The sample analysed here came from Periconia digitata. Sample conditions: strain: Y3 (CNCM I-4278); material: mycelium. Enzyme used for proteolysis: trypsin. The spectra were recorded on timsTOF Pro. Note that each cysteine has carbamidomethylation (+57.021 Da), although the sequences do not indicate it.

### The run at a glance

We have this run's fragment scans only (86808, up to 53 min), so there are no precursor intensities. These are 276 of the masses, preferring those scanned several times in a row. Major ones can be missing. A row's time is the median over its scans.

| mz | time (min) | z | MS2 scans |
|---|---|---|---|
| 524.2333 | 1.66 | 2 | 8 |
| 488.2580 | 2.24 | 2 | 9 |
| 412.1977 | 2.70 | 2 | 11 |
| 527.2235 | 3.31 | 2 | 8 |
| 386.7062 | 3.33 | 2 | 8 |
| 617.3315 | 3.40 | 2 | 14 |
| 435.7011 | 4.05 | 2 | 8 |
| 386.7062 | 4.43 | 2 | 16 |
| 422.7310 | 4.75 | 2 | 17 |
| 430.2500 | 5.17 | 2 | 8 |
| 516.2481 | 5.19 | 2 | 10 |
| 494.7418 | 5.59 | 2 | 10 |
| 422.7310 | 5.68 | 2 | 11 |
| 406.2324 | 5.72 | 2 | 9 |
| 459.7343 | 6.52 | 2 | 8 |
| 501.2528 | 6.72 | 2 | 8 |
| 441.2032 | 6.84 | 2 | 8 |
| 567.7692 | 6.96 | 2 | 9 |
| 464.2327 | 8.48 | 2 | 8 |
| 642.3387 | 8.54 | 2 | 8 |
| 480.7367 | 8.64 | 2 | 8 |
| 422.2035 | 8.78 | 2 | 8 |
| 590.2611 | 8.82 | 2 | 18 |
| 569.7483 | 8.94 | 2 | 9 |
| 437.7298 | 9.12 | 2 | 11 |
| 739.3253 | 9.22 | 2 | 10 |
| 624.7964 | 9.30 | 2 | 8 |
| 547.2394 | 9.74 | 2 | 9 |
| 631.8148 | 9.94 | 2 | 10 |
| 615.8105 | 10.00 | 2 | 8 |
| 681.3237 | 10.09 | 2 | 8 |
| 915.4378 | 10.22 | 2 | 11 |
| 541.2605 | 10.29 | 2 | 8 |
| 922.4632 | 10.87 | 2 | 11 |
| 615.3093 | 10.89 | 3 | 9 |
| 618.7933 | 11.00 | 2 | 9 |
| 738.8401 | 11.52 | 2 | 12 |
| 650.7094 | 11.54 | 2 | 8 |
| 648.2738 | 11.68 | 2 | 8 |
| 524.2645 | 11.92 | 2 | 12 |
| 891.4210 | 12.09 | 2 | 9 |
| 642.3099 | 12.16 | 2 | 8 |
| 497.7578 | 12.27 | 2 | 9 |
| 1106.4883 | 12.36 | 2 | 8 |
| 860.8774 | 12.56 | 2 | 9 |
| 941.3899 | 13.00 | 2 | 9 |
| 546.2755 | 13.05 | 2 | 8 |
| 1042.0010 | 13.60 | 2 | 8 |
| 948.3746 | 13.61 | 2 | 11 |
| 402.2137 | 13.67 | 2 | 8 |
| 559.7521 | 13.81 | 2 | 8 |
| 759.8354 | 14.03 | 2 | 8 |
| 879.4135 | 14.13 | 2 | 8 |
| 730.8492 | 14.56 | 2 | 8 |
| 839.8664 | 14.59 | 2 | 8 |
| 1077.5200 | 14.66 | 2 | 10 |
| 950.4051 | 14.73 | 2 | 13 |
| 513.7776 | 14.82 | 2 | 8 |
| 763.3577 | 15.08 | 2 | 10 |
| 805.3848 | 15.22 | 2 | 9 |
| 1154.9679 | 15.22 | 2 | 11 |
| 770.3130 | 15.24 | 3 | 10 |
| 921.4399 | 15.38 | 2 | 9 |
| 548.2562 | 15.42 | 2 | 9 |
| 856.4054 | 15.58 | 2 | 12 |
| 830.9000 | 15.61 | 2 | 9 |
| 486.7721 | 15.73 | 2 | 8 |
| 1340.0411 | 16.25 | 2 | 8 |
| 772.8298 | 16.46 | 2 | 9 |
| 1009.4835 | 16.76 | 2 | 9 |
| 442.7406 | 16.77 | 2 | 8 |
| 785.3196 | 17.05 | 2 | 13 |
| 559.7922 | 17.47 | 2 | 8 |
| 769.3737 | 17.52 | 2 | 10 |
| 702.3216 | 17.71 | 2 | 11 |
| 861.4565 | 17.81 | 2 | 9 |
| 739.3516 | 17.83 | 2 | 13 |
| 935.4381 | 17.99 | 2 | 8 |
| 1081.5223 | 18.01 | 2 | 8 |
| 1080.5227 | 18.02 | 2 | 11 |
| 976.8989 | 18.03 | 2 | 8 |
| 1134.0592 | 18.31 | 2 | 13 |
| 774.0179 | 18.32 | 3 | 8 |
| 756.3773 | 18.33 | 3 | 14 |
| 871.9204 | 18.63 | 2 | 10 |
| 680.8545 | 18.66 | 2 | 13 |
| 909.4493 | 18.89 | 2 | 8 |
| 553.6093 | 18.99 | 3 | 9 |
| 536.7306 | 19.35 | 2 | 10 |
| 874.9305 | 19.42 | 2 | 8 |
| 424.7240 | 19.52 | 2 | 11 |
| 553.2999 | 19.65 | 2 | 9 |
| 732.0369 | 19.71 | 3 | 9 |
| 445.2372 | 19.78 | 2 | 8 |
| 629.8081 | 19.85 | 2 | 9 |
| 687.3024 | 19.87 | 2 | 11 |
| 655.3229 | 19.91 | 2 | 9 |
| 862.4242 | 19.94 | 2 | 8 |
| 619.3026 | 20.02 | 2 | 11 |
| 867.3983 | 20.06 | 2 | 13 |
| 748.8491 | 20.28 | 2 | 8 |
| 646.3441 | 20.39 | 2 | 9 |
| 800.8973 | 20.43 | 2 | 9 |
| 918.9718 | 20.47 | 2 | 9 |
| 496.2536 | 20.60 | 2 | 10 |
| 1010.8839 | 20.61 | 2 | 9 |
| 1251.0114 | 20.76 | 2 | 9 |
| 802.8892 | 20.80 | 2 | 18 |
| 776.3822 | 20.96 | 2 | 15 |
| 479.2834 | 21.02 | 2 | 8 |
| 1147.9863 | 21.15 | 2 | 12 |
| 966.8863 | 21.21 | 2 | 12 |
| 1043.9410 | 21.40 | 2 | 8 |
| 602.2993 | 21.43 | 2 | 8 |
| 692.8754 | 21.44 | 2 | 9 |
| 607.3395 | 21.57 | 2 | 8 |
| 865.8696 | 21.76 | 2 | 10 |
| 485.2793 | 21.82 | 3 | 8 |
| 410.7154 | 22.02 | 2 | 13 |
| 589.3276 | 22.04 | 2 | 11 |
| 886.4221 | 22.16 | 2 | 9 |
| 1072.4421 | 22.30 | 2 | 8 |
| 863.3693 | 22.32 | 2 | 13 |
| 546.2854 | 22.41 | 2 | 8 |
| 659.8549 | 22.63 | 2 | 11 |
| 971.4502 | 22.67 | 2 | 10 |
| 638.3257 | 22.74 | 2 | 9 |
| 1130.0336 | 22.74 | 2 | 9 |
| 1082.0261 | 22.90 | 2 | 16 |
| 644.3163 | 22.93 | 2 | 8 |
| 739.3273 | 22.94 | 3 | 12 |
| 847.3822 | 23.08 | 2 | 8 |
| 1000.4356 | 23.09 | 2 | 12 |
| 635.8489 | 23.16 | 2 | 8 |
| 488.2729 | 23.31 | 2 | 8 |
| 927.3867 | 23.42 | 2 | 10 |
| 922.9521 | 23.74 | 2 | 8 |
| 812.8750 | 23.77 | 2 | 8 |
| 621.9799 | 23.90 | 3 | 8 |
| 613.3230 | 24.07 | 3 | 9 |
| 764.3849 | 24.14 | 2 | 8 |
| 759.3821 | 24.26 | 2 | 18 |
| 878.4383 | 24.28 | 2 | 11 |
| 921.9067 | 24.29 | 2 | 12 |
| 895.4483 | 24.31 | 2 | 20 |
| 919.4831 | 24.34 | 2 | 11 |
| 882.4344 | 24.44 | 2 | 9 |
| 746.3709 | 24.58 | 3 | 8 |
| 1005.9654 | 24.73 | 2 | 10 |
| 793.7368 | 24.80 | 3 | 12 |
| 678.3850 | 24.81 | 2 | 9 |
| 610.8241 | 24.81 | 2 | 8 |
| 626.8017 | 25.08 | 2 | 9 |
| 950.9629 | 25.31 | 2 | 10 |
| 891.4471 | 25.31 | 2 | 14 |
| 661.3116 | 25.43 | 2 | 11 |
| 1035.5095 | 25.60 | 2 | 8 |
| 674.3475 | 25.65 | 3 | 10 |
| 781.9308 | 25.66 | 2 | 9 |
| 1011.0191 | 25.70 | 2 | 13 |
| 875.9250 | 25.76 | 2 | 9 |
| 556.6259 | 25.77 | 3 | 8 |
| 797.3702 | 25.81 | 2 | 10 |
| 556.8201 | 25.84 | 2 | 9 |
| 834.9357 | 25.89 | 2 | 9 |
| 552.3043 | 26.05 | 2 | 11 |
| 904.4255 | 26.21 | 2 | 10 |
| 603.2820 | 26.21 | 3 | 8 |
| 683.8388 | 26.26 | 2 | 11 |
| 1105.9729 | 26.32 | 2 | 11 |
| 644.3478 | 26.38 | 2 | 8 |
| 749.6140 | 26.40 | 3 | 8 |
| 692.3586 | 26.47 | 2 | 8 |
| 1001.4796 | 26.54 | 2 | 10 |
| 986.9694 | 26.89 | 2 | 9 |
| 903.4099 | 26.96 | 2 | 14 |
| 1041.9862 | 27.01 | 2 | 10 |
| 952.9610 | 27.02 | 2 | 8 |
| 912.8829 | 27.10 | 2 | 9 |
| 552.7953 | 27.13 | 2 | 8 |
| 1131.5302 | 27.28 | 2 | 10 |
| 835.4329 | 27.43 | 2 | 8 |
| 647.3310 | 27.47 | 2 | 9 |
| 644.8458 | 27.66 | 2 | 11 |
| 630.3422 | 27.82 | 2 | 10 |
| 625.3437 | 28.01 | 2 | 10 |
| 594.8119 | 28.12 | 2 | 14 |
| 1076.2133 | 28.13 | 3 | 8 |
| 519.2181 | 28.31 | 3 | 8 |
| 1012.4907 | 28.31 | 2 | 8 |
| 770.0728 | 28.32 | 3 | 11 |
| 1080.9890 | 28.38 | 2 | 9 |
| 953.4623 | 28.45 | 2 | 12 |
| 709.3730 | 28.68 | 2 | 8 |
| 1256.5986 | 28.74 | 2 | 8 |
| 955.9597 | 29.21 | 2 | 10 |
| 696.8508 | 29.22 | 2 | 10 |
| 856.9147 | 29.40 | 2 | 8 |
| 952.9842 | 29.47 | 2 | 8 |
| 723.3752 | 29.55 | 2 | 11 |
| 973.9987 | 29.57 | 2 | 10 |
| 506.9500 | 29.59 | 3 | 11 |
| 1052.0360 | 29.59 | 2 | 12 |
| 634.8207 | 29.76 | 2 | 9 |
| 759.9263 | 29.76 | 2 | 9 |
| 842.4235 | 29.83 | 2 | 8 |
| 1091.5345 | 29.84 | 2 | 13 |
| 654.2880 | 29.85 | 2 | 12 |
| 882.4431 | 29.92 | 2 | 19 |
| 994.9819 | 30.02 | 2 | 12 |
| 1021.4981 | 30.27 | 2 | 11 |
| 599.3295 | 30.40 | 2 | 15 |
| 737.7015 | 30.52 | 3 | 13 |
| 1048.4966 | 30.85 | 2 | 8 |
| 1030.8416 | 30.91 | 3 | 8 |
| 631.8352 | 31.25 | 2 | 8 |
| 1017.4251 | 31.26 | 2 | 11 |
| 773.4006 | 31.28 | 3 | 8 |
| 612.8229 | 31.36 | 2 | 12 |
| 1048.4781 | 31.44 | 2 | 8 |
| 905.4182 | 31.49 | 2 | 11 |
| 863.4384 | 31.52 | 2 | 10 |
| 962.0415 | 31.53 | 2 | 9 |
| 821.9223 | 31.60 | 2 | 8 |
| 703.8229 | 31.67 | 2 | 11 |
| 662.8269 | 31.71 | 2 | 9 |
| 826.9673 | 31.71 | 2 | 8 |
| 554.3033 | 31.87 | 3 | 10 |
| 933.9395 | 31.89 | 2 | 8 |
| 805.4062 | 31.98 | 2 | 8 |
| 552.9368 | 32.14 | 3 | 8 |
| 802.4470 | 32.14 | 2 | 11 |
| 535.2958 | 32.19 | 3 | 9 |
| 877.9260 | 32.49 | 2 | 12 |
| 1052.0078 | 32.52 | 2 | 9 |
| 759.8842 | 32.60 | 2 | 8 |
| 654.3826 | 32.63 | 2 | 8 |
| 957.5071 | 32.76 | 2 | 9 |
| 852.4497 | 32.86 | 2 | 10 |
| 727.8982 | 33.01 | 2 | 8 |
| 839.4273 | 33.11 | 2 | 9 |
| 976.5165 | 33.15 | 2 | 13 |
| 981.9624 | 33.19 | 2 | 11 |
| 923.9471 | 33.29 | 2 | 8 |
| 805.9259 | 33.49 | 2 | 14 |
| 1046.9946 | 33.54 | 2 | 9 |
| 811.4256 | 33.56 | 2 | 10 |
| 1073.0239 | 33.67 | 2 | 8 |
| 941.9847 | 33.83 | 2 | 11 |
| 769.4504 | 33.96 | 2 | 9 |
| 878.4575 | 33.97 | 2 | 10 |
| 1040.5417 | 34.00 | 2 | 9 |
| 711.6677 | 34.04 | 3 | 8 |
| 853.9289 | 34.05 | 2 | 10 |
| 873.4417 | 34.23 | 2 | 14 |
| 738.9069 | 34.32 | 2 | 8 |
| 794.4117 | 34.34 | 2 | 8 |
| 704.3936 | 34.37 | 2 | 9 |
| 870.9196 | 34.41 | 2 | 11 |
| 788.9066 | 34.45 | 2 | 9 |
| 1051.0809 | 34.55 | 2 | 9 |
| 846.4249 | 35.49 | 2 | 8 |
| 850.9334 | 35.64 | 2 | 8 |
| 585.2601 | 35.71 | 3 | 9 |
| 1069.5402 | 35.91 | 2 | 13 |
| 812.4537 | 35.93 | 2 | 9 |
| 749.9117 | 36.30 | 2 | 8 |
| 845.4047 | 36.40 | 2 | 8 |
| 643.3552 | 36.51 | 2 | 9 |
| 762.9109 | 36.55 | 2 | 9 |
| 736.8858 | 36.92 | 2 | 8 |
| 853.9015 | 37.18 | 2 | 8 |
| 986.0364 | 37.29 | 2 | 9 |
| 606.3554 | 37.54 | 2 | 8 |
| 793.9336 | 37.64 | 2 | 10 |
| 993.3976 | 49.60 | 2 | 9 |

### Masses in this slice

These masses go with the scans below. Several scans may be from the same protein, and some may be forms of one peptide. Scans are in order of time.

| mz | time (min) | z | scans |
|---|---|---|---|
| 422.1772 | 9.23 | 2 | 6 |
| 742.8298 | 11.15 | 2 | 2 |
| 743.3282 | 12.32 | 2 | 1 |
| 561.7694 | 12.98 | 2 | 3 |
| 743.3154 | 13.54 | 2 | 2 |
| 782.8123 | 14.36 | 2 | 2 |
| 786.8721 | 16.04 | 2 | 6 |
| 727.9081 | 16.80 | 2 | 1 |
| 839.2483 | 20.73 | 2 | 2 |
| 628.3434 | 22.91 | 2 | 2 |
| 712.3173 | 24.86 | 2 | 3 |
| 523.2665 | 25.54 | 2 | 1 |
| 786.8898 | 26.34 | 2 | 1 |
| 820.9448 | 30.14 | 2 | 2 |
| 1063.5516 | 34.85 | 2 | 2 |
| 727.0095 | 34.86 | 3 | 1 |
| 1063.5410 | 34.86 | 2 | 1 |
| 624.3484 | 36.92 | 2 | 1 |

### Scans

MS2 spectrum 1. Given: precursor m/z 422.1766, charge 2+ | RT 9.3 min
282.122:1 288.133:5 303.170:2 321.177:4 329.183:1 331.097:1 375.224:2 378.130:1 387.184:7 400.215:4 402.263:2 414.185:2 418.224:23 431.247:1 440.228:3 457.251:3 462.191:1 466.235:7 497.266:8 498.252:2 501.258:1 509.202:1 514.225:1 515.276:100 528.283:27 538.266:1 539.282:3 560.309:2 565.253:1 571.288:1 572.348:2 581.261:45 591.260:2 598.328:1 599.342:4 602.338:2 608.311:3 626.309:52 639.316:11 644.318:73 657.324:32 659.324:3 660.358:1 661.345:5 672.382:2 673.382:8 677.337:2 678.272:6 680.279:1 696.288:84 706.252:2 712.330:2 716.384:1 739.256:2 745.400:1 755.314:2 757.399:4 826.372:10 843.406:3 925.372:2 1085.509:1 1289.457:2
Rank 1: unidentified

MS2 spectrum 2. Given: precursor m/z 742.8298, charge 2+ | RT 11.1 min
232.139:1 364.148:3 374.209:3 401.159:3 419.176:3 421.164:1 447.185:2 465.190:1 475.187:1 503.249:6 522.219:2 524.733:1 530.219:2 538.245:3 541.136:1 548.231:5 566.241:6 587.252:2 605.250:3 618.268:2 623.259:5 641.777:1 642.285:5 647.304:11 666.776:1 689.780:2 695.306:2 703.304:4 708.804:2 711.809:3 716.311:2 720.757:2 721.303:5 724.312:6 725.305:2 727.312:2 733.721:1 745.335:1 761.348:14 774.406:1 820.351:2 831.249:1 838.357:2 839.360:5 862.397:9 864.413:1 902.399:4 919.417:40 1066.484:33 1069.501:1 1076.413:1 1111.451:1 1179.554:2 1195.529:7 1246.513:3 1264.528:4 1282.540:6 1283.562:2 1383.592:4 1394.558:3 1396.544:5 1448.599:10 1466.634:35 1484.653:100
Rank 1: TTSEFGTNGSEAAGR - near certain
Source protein: YAG7-like dimerisation domain-containing protein (PDIGIT_LOCUS4164, A0A9W4XGT7)
Interpreted peaks: 1484.653 = precursor, 919.417 = y10, 1066.484 = y11, 761.348 = y8, 647.304 = y7, 862.397 = y9, 1195.529 = y12, 1282.540 = y13, 566.241 = b5, 503.249 = y5, 724.312 = b7, 548.231 = b5-18, 623.259 = b6, 1383.592 = y14, 902.399 = y10-17, 1264.528 = y13-18, 401.159 = b4-18, 538.245 = a5, 419.176 = b4, 374.209 = y4, 364.148 = int. SEF, 605.250 = b6-18, 820.351 = b8-18, 838.357 = b8, 524.733 = y11-18(2+), 232.139 = y2, 641.777 = y13(2+), 1111.451 = b11

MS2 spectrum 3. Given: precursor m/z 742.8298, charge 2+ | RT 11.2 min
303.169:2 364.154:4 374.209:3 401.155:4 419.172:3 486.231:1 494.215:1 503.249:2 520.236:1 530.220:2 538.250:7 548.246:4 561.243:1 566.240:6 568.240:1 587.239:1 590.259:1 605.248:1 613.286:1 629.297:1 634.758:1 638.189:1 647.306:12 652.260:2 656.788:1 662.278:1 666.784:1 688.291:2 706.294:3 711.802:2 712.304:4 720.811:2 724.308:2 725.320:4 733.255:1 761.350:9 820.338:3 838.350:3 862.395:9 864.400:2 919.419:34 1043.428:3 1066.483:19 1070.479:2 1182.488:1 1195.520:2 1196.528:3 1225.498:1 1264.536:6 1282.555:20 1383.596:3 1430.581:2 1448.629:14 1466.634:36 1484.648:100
The same precursor as scan 2 and at about the same time. Shared peaks include scan 2's y7, y8, y9, y10, y11, y12, y13 and y14.
Rank 1: TTSEFGTNGSEAAGR - near certain
Source protein: YAG7-like dimerisation domain-containing protein (PDIGIT_LOCUS4164, A0A9W4XGT7)
Interpreted peaks: 1484.648 = precursor, 919.419 = y10, 1282.555 = y13, 1066.483 = y11, 647.306 = y7, 862.395 = y9, 761.350 = y8, 1264.536 = y13-18, 566.240 = b5, 374.209 = y4, 419.172 = b4, 706.294 = b7-18, 838.350 = b8, 1383.596 = y14, 820.338 = b8-18, 503.249 = y5, 724.308 = b7, 1195.520 = y12, 605.248 = b6-18, 486.231 = y5-17, 629.297 = y7-18, 1182.488 = b12

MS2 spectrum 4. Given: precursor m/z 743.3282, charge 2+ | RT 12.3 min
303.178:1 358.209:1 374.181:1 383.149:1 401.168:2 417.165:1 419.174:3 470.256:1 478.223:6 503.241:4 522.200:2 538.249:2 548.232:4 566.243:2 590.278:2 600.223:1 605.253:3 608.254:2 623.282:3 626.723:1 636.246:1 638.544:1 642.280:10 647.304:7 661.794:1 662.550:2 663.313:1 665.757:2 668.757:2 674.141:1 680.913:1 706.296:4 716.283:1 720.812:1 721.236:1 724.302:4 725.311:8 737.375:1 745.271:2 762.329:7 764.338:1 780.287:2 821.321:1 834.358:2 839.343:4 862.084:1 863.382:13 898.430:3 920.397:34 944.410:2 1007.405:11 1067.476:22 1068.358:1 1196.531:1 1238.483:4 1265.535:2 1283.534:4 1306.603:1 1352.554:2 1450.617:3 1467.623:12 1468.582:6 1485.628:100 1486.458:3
Relative to scan 2, the neutral mass is about 1.00 Da heavier. Recurring here: that scan's b4, b5, b7 and y7. Moved by the same mass: that scan's b8 to 839.343, y8 to 762.329, y9 to 863.382, y10 to 920.397, y11 to 1067.476.
Rank 1: TTSEFGTN[Deamidated]GSEAAGR - near certain
Source protein: YAG7-like dimerisation domain-containing protein (PDIGIT_LOCUS4164, A0A9W4XGT7)
Interpreted peaks: 1485.628 = precursor, 920.397 = y10, 1067.476 = y11, 863.382 = y9, 642.280 = y13(2+), 647.304 = y7, 762.329 = y8, 1283.534 = y13, 724.302 = b7, 839.343 = b8, 706.296 = b7-18, 548.232 = b5-18, 419.174 = b4, 605.253 = b6-18, 566.243 = b5, 401.168 = b4-18, 538.249 = a5, 590.278 = y6, 1265.535 = y13-18, 303.178 = y3, 1196.531 = y12, 821.321 = b8-18

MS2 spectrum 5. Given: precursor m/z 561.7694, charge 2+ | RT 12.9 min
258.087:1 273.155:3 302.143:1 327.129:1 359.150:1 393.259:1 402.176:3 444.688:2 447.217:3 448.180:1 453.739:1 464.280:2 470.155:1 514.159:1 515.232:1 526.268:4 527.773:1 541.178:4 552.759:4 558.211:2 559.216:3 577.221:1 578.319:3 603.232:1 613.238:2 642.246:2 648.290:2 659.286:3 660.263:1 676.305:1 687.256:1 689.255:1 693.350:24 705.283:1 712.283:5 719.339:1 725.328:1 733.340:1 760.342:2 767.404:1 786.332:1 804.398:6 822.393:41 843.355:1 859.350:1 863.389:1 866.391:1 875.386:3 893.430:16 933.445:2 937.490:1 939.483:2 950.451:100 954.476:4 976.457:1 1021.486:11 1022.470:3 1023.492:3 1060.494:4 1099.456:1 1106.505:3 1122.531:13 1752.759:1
Rank 1: TAGAEDNAFVK - near certain
Source protein: YAG7-like dimerisation domain-containing protein (PDIGIT_LOCUS4164, A0A9W4XGT7)
Interpreted peaks: 950.451 = y9, 822.393 = y7, 693.350 = y6, 893.430 = y8, 1122.531 = precursor, 1021.486 = y10, 712.283 = b8-18, 552.759 = precursor-18(2+), 447.217 = y8(2+), 578.319 = y5, 464.280 = y4, 448.180 = int. DNAF, 859.350 = b9-18

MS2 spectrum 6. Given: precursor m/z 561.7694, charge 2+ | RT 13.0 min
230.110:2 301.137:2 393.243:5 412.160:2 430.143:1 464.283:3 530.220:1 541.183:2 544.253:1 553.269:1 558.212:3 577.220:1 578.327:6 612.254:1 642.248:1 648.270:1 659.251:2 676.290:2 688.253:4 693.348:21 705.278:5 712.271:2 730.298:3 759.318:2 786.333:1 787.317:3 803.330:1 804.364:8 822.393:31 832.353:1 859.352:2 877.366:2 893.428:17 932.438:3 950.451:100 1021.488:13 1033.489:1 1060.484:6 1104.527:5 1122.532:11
Same precursor as scan 5 and at about the same time. Shared peaks include that scan's y4, y5, y6, y7, y8, y9 and y10.
Rank 1: TAGAEDNAFVK - near certain
Source protein: YAG7-like dimerisation domain-containing protein (PDIGIT_LOCUS4164, A0A9W4XGT7)
Interpreted peaks: 950.451 = y9, 822.393 = y7, 693.348 = y6, 893.428 = y8, 1021.488 = y10, 1122.532 = precursor, 578.327 = y5, 393.243 = y3, 464.283 = y4, 730.298 = b8, 932.438 = y9-18, 659.251 = b7, 230.110 = b3, 877.366 = b9, 712.271 = b8-18, 859.352 = b9-18, 642.248 = b7-17, 553.269 = precursor-17(2+)

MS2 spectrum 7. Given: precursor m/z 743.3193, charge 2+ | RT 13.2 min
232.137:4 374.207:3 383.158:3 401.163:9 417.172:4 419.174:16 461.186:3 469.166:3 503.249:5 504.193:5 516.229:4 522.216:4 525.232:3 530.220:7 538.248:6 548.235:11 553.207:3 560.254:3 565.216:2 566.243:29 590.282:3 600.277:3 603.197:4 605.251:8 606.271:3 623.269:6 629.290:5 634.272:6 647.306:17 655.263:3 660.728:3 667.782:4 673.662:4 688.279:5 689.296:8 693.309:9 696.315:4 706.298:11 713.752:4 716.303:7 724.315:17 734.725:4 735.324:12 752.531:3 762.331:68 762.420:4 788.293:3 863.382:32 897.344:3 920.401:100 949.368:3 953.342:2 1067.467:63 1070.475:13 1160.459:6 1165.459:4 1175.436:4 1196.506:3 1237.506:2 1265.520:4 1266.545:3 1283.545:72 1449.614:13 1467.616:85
The same precursor as scan 4. Recurring here: that scan's y6, y7, y8, y9, y10, y11, y12 and y13.
Rank 1: TTSEFGTN[Deamidated]GSEAAGR - near certain
Source protein: YAG7-like dimerisation domain-containing protein (PDIGIT_LOCUS4164, A0A9W4XGT7)
Interpreted peaks: 920.401 = y10, 1283.545 = y13, 762.331 = y8, 1067.467 = y11, 863.382 = y9, 566.243 = b5, 724.315 = b7, 647.306 = y7, 419.174 = b4, 706.298 = b7-18, 548.235 = b5-18, 401.163 = b4-18, 605.251 = b6-18, 623.269 = b6, 538.248 = a5, 629.290 = y7-18, 503.249 = y5, 1165.459 = b12-18, 1265.520 = y13-18, 696.315 = a7, 232.137 = y2, 374.207 = y4, 525.232 = y11-18(2+), 1196.506 = y12, 590.282 = y6

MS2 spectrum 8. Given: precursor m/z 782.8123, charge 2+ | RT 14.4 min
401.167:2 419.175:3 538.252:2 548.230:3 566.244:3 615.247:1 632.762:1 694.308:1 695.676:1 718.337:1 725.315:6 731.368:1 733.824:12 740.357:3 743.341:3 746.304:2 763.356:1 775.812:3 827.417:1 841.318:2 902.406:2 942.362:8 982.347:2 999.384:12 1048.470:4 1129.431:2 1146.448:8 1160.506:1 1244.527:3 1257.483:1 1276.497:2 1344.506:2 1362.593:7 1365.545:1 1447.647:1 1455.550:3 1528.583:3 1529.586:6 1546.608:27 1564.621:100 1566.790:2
Against scan 2, this peptide measures about 79.97 Da heavier. Recurring here: scan 2's b4 and b5. Moved by the same mass: that scan's y8 to 841.318, y9 to 942.362, y10 to 999.384, y11 to 1146.448.
Rank 1: TTSEFGTNGS[Phospho]EAAGR - likely
Source protein: YAG7-like dimerisation domain-containing protein (PDIGIT_LOCUS4164, A0A9W4XGT7), if the peptide is right
Interpreted peaks: 1564.621 = precursor, 733.824 = precursor-98(2+), 999.384 = y10, 942.362 = y9, 1146.448 = y11, 1048.470 = y11-98, 566.244 = b5, 548.230 = b5-18, 743.341 = y8-98, 419.175 = b4, 841.318 = y8, 1344.506 = y13-18, 538.252 = a5, 982.347 = y10-17, 401.167 = b4-18, 1129.431 = y11-17, 1257.483 = y12-18

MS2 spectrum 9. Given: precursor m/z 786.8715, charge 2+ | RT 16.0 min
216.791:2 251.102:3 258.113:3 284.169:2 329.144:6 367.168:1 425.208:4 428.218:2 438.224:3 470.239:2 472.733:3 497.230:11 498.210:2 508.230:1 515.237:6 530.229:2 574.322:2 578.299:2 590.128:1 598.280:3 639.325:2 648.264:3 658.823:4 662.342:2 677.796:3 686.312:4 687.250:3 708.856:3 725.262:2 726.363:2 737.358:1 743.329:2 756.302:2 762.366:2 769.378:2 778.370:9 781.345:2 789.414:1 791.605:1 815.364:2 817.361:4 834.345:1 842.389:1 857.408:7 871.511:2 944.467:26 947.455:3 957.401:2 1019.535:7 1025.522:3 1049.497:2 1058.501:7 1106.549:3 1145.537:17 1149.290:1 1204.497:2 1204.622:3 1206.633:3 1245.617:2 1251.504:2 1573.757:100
Rank 1: [Acetyl]-SAGAVSNPPTAASGESK - very likely
Source protein: YAG7-like dimerisation domain-containing protein (PDIGIT_LOCUS4164, A0A9W4XGT7)
Interpreted peaks: 944.467 = y10, 1145.537 = y12, 497.230 = b6-18, 778.370 = precursor-17(2+), 1058.501 = y11, 329.144 = b4, 515.237 = b6, 472.733 = y10(2+), 258.113 = b3, 428.218 = b5, 1049.497 = b12-17, 367.168 = y8-17(2+)

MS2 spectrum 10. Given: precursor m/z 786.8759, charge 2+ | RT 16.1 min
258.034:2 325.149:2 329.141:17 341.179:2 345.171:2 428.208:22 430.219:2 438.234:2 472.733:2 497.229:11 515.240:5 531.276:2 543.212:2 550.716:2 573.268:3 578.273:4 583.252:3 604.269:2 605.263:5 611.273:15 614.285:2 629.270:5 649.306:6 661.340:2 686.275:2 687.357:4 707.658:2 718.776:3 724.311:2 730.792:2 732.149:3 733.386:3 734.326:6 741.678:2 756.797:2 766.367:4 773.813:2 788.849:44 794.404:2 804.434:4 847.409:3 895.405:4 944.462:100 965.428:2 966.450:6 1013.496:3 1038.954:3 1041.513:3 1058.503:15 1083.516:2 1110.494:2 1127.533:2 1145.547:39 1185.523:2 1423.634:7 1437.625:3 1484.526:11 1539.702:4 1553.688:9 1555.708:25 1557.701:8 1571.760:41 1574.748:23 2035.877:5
The same precursor as scan 9 and at about the same time. The peaks in common include that scan's b4, b5, b6, y10, y10(2+), y11 and y12.
Rank 1: [Acetyl]-SAGAVSNPPTAASGESK - very likely
Source protein: YAG7-like dimerisation domain-containing protein (PDIGIT_LOCUS4164, A0A9W4XGT7)
Interpreted peaks: 944.462 = y10, 1145.547 = y12, 428.208 = b5, 329.141 = b4, 1058.503 = y11, 611.273 = b7-18, 497.229 = b6-18, 649.306 = y7, 515.240 = b6, 578.273 = y6, 847.409 = y9, 573.268 = y12(2+), 345.171 = y3-18, 1127.533 = y12-18, 472.733 = y10(2+), 341.179 = int. PTAA, 614.285 = y13-17(2+)

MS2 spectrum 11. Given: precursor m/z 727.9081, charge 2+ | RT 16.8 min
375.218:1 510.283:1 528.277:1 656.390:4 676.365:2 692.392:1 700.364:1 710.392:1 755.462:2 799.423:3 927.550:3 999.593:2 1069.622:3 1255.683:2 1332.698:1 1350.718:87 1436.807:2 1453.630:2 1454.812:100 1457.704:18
Rank 1: AKGEAATAVPALVEK - very likely
Source protein: YAG7-like dimerisation domain-containing protein (PDIGIT_LOCUS4164, A0A9W4XGT7)
Interpreted peaks: 1454.812 = precursor, 656.390 = y6, 1069.622 = y11, 927.550 = y9, 799.423 = b9, 1255.683 = y13, 755.462 = y7, 692.392 = y14(2+), 700.364 = b8, 375.218 = y3, 528.277 = b6

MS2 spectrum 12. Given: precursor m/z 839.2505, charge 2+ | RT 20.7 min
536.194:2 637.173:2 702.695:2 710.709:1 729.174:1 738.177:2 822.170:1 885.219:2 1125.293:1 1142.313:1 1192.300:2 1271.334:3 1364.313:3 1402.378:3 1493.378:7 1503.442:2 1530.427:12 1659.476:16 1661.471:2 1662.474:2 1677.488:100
Rank 1: no confident match

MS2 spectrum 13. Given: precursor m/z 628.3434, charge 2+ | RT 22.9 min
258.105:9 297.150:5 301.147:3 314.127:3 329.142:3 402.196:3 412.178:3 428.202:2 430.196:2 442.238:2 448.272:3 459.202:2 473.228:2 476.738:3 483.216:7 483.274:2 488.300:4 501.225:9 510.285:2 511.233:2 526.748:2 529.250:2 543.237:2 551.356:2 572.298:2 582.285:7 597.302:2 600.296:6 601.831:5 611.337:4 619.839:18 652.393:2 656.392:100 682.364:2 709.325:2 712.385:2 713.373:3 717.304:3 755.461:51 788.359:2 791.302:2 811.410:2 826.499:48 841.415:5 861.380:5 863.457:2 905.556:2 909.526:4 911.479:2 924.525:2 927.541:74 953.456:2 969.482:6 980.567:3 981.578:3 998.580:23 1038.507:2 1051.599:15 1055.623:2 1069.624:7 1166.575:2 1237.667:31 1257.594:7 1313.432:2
Relative to scan 11, this peptide measures about 199.13 Da lighter. The peaks in common include scan 11's y6, y7, y9 and y11. Shifted by that mass: that scan's b6 to 329.142 (b4 here), b8 to 501.225 (b6 here), b9 to 600.296 (b7 here).
Rank 1: GEAATAVPALVEK - near certain
Source protein: YAG7-like dimerisation domain-containing protein (PDIGIT_LOCUS4164, A0A9W4XGT7)
Interpreted peaks: 656.392 = y6, 927.541 = y9, 755.461 = y7, 826.499 = y8, 998.580 = y10, 619.839 = precursor-17(2+), 1051.599 = y11-18, 501.225 = b6, 258.105 = b3, 582.285 = b7-18, 1069.624 = y11, 483.216 = b6-18, 600.296 = b7, 488.300 = y4, 909.526 = y9-18, 981.578 = y10-18 13C, 980.567 = y10-18, 301.147 = a4, 412.178 = b5-18, 402.196 = a5, 329.142 = b4, 863.457 = b10-18, 510.285 = int. PALVE, 572.298 = a7, 473.228 = a6, 430.196 = b5
Probably mixed in: DGIQETYTSLK (2+), giving 448.272 = y4, 543.237 = b5, 611.337 = y5, 712.385 = y6, 969.482 = y8

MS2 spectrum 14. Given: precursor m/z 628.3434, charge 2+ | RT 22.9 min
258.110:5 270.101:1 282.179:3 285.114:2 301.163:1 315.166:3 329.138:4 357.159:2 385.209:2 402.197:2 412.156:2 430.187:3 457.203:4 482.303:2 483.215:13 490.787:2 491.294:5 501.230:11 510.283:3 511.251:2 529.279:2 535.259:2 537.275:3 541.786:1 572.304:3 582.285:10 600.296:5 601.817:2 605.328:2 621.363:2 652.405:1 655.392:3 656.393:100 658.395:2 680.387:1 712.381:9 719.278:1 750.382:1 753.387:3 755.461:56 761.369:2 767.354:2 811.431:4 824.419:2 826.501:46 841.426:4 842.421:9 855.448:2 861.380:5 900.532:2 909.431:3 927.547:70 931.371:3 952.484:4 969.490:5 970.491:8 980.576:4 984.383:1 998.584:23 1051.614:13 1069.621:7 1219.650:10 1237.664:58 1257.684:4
Same precursor as scan 13 and at about the same time. Shared peaks include that scan's b6, b7, y6, y7, y8, y9, y10 and y11.
Rank 1: GEAATAVPALVEK - near certain
Source protein: YAG7-like dimerisation domain-containing protein (PDIGIT_LOCUS4164, A0A9W4XGT7)
Interpreted peaks: 656.393 = y6, 927.547 = y9, 755.461 = y7, 826.501 = y8, 998.584 = y10, 1051.614 = y11-18, 483.215 = b6-18, 501.230 = b6, 582.285 = b7-18, 1069.621 = y11, 600.296 = b7, 258.110 = b3, 980.576 = y10-18, 315.166 = int. AATA, 282.179 = int. PAL, 572.304 = a7, 430.187 = b5, 402.197 = a5, 490.787 = y10-18(2+), 750.382 = b9-18

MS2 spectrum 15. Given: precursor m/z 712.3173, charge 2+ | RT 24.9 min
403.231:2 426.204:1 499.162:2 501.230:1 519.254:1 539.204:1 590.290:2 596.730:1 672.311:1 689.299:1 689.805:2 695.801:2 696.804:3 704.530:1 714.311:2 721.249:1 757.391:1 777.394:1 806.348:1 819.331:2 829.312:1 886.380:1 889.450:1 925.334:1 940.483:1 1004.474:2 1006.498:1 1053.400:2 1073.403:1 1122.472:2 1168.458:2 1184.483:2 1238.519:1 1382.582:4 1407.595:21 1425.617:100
Rank 1: unknown

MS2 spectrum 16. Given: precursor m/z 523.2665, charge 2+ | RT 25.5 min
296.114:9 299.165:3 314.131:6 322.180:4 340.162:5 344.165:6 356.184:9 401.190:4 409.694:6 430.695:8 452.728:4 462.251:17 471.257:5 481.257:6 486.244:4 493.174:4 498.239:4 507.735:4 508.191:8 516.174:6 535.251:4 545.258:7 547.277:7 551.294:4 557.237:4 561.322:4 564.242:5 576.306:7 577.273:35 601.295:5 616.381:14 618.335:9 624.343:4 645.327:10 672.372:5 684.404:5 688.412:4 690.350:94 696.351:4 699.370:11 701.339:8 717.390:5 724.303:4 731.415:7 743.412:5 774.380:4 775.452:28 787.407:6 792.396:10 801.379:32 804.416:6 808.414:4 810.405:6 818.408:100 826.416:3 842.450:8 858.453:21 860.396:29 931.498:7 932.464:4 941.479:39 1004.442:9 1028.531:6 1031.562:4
Rank 1: NLQIDTWR - very likely
Source protein: Uncharacterized protein (PDIGIT_LOCUS2933, A0A9W4U6G5)
Interpreted peaks: 818.408 = y6, 690.350 = y5, 577.273 = y4, 801.379 = y6-17, 462.251 = y3, 931.498 = y7, 344.165 = y2-17

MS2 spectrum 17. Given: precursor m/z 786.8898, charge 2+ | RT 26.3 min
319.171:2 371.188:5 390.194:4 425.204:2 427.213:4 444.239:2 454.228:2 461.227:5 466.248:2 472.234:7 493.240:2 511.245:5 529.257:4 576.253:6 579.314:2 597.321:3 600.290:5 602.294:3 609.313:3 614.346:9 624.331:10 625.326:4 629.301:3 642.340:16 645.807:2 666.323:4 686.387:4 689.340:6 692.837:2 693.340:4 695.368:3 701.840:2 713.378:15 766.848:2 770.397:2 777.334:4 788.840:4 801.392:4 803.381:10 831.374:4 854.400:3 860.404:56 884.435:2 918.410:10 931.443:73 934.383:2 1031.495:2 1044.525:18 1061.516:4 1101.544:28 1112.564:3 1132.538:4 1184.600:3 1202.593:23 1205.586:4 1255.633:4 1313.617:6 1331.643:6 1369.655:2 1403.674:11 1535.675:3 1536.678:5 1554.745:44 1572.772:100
Rank 1: GLAETGIAGNLDAADGK - near certain
Source protein: Uncharacterized protein (PDIGIT_LOCUS2933, A0A9W4U6G5)
Interpreted peaks: 1572.772 = precursor, 931.443 = y10, 860.404 = y9, 1101.544 = y12, 1202.593 = y13, 1044.525 = y11, 642.340 = b7, 713.378 = b8, 803.381 = y8, 624.331 = b7-18, 614.346 = a7, 472.234 = b5, 576.253 = y6, 689.340 = y7, 1313.617 = y14-18, 1331.643 = y14, 371.188 = b4, 461.227 = y5, 511.245 = b6-18, 529.257 = b6, 390.194 = y4, 666.323 = y14(2+), 695.368 = b8-18, 1112.564 = b12, 1184.600 = y13-18, 770.397 = b9, 454.228 = b5-18, 701.840 = y15(2+), 692.837 = y15-18(2+), 884.435 = b10, 444.239 = a5, 1369.655 = b15

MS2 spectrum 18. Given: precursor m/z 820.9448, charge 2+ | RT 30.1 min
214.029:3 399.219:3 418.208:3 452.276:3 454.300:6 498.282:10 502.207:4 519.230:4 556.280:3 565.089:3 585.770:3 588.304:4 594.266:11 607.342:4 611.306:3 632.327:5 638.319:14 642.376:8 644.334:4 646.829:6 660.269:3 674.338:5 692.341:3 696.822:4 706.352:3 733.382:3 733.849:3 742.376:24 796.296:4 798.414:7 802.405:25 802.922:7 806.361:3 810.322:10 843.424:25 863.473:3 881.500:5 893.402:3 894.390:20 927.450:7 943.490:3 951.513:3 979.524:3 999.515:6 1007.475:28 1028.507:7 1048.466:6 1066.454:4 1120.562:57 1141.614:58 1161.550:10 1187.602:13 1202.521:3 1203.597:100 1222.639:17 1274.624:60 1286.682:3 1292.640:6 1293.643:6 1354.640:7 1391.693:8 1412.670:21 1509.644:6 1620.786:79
Rank 1: AGLLVSTGVTPGANLDR - very likely
Source protein: Uncharacterized protein (PDIGIT_LOCUS2933, A0A9W4U6G5)
Interpreted peaks: 843.424 = y8, 742.376 = y7, 1187.602 = y12, 642.376 = b7, 999.515 = y10, 454.300 = b5, 881.500 = b10-18, 588.304 = y5

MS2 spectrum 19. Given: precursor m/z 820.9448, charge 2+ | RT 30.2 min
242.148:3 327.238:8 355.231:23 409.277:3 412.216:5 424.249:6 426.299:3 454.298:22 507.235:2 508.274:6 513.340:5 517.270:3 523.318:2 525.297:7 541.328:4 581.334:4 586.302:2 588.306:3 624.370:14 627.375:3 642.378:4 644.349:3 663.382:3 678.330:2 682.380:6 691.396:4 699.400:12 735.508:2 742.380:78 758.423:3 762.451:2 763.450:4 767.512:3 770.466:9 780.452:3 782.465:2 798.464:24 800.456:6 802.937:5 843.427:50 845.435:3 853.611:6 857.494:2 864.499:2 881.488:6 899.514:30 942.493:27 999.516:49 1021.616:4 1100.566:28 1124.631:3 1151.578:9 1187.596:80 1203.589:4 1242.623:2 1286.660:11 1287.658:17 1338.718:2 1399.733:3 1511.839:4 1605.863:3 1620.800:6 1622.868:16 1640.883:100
The same precursor as scan 18 and at about the same time. Recurring here: that scan's b5, b7, y5, y7, y8, y10 and y12.
Rank 1: AGLLVSTGVTPGANLDR - near certain
Source protein: Uncharacterized protein (PDIGIT_LOCUS2933, A0A9W4U6G5)
Interpreted peaks: 1640.883 = precursor, 1187.596 = y12, 742.380 = y7, 843.427 = y8, 999.516 = y10, 899.514 = b10, 1100.566 = y11, 942.493 = y9, 798.464 = b9, 355.231 = b4, 454.298 = b5, 1287.658 = y13 13C, 624.370 = b7-18, 699.400 = b8, 1286.660 = y13, 327.238 = a4, 513.340 = a6, 541.328 = b6, 642.378 = b7, 517.270 = y4, 242.148 = b3, 780.452 = b9-18, 1399.733 = y14, 1124.631 = b13, 588.306 = y5, 523.318 = b6-18

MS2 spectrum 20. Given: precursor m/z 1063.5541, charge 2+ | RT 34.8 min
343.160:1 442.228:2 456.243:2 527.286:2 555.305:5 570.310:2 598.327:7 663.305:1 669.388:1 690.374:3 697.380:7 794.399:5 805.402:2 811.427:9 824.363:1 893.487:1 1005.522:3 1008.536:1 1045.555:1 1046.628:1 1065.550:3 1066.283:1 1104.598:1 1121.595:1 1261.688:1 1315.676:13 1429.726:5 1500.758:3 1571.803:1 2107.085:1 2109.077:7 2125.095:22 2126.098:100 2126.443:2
Rank 1: VNEIVAANPNVSIDDLVSTR - near certain
Source protein: YAG7-like dimerisation domain-containing protein (PDIGIT_LOCUS4164, A0A9W4XGT7)
Interpreted peaks: 2126.098 = precursor, 1315.676 = y12, 811.427 = b8, 697.380 = b7, 794.399 = b8-17, 555.305 = b5, 1429.726 = y13, 1005.522 = y9, 690.374 = y6, 1500.758 = y14, 456.243 = b4, 805.402 = y7, 669.388 = a7, 1571.803 = y15, 343.160 = b3, 1121.595 = b11, 1104.598 = y10

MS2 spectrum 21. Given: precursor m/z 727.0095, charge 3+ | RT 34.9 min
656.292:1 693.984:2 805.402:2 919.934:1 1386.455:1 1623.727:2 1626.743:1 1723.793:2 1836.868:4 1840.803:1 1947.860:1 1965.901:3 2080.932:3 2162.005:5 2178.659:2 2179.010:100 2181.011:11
Rank 1: VNEIVAANPNVSIDDLVSTR and an iron(III) ion in place of three protons (+52.911 Da), position not fixed by the fragments - long shot
Source protein: YAG7-like dimerisation domain-containing protein (PDIGIT_LOCUS4164, A0A9W4XGT7), if the peptide is right
Interpreted peaks: 2179.010 = precursor, 1836.868 = y17, 1965.901 = y18, 693.984 = y19(3+), 1723.793 = y16, 1947.860 = y18-18

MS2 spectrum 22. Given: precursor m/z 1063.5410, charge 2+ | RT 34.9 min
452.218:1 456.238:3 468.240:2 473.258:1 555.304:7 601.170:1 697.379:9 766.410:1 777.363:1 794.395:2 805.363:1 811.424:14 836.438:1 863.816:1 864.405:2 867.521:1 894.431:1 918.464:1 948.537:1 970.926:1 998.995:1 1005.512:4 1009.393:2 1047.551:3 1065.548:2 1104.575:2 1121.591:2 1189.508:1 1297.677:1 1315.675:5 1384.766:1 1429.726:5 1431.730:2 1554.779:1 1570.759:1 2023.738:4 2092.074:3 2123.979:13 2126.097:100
Same precursor as scan 20 and at about the same time. Recurring here: that scan's b5, b7, b8, b11, y9, y10, y12 and y13.
Rank 1: VNEIVAANPNVSIDDLVSTR - very likely
Source protein: YAG7-like dimerisation domain-containing protein (PDIGIT_LOCUS4164, A0A9W4XGT7)
Interpreted peaks: 2126.097 = precursor, 811.424 = b8, 697.379 = b7, 555.304 = b5, 1429.726 = y13, 1315.675 = y12, 1005.512 = y9, 456.238 = b4, 1121.591 = b11, 794.395 = b8-17, 1104.575 = y10, 1297.677 = y12-18, 1554.779 = y15-17, 918.464 = y8

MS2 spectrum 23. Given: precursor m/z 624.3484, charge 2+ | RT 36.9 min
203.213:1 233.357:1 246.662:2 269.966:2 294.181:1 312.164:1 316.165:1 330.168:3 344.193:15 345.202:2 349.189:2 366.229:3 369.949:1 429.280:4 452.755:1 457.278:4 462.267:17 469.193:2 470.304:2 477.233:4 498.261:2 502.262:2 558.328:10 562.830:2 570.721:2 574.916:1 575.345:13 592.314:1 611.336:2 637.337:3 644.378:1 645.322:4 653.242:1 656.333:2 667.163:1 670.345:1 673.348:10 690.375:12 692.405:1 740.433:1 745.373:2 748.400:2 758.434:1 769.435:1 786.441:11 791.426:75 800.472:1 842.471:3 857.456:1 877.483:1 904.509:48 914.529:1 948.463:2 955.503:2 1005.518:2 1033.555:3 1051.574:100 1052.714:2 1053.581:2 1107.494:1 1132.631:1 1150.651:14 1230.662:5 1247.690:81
Rank 1: PVFITDIPAFK - near certain
Source protein: Uncharacterized protein (PDIGIT_LOCUS2933, A0A9W4U6G5)
Interpreted peaks: 1051.574 = y9, 1247.690 = precursor, 791.426 = y7, 904.509 = y8, 462.267 = y4, 344.193 = b3, 1150.651 = y10, 575.345 = y5, 690.375 = y6, 786.441 = b7, 673.348 = b6, 558.328 = b5, 457.278 = b4, 477.233 = int. FITD, 429.280 = a4, 1033.555 = y9-18, 1132.631 = y10-18, 316.165 = int. PAF, 452.755 = y8(2+), 294.181 = y2, 758.434 = a7

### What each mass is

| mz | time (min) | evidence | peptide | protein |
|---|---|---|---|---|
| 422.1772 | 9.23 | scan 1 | not assigned | - |
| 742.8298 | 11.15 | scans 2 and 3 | TTSEFGTNGSEAAGR | YAG7-like dimerisation domain-containing protein (A0A9W4XGT7) |
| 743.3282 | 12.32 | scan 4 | TTSEFGTN[Deamidated]GSEAAGR | YAG7-like dimerisation domain-containing protein (A0A9W4XGT7) |
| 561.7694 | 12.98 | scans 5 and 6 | TAGAEDNAFVK | YAG7-like dimerisation domain-containing protein (A0A9W4XGT7) |
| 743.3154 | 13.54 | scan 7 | TTSEFGTN[Deamidated]GSEAAGR | YAG7-like dimerisation domain-containing protein (A0A9W4XGT7) |
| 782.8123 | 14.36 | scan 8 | TTSEFGTNGS[Phospho]EAAGR (uncertain) | YAG7-like dimerisation domain-containing protein (A0A9W4XGT7), if the peptide is right |
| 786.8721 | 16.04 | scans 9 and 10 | [Acetyl]-SAGAVSNPPTAASGESK | YAG7-like dimerisation domain-containing protein (A0A9W4XGT7) |
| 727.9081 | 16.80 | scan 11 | AKGEAATAVPALVEK | YAG7-like dimerisation domain-containing protein (A0A9W4XGT7) |
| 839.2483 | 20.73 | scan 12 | not assigned | - |
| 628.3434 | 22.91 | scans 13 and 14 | GEAATAVPALVEK | YAG7-like dimerisation domain-containing protein (A0A9W4XGT7) |
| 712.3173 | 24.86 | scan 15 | not assigned | - |
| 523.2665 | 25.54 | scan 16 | NLQIDTWR | Uncharacterized protein (A0A9W4U6G5) |
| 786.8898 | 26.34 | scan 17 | GLAETGIAGNLDAADGK | Uncharacterized protein (A0A9W4U6G5) |
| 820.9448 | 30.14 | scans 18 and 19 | AGLLVSTGVTPGANLDR | Uncharacterized protein (A0A9W4U6G5) |
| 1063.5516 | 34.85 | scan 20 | VNEIVAANPNVSIDDLVSTR | YAG7-like dimerisation domain-containing protein (A0A9W4XGT7) |
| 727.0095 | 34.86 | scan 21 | VNEIVAANPNVSIDDLVSTR with an iron(III) ion in place of three protons (+52.911 Da); the site is not settled (only a guess) | YAG7-like dimerisation domain-containing protein (A0A9W4XGT7), if the peptide is right |
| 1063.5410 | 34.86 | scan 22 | VNEIVAANPNVSIDDLVSTR | YAG7-like dimerisation domain-containing protein (A0A9W4XGT7) |
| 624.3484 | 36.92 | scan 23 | PVFITDIPAFK | Uncharacterized protein (A0A9W4U6G5) |

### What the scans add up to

- Scans 2, 3, 4, 5, 6, 7, 9, 10, 11, 13, 14, 20 and 22: 6 peptides of YAG7-like dimerisation domain-containing protein (PDIGIT_LOCUS4164, A0A9W4XGT7). These scans cover residues 2-18, 25-65 and 84-103 of its 455 residues. Scans 8 and 21 may belong here too.
- Scans 16, 17, 18, 19 and 23: 4 peptides of Uncharacterized protein (PDIGIT_LOCUS2933, A0A9W4U6G5). These scans cover residues 289-296, 1147-1163 and 1176-1203 of its 1211 residues.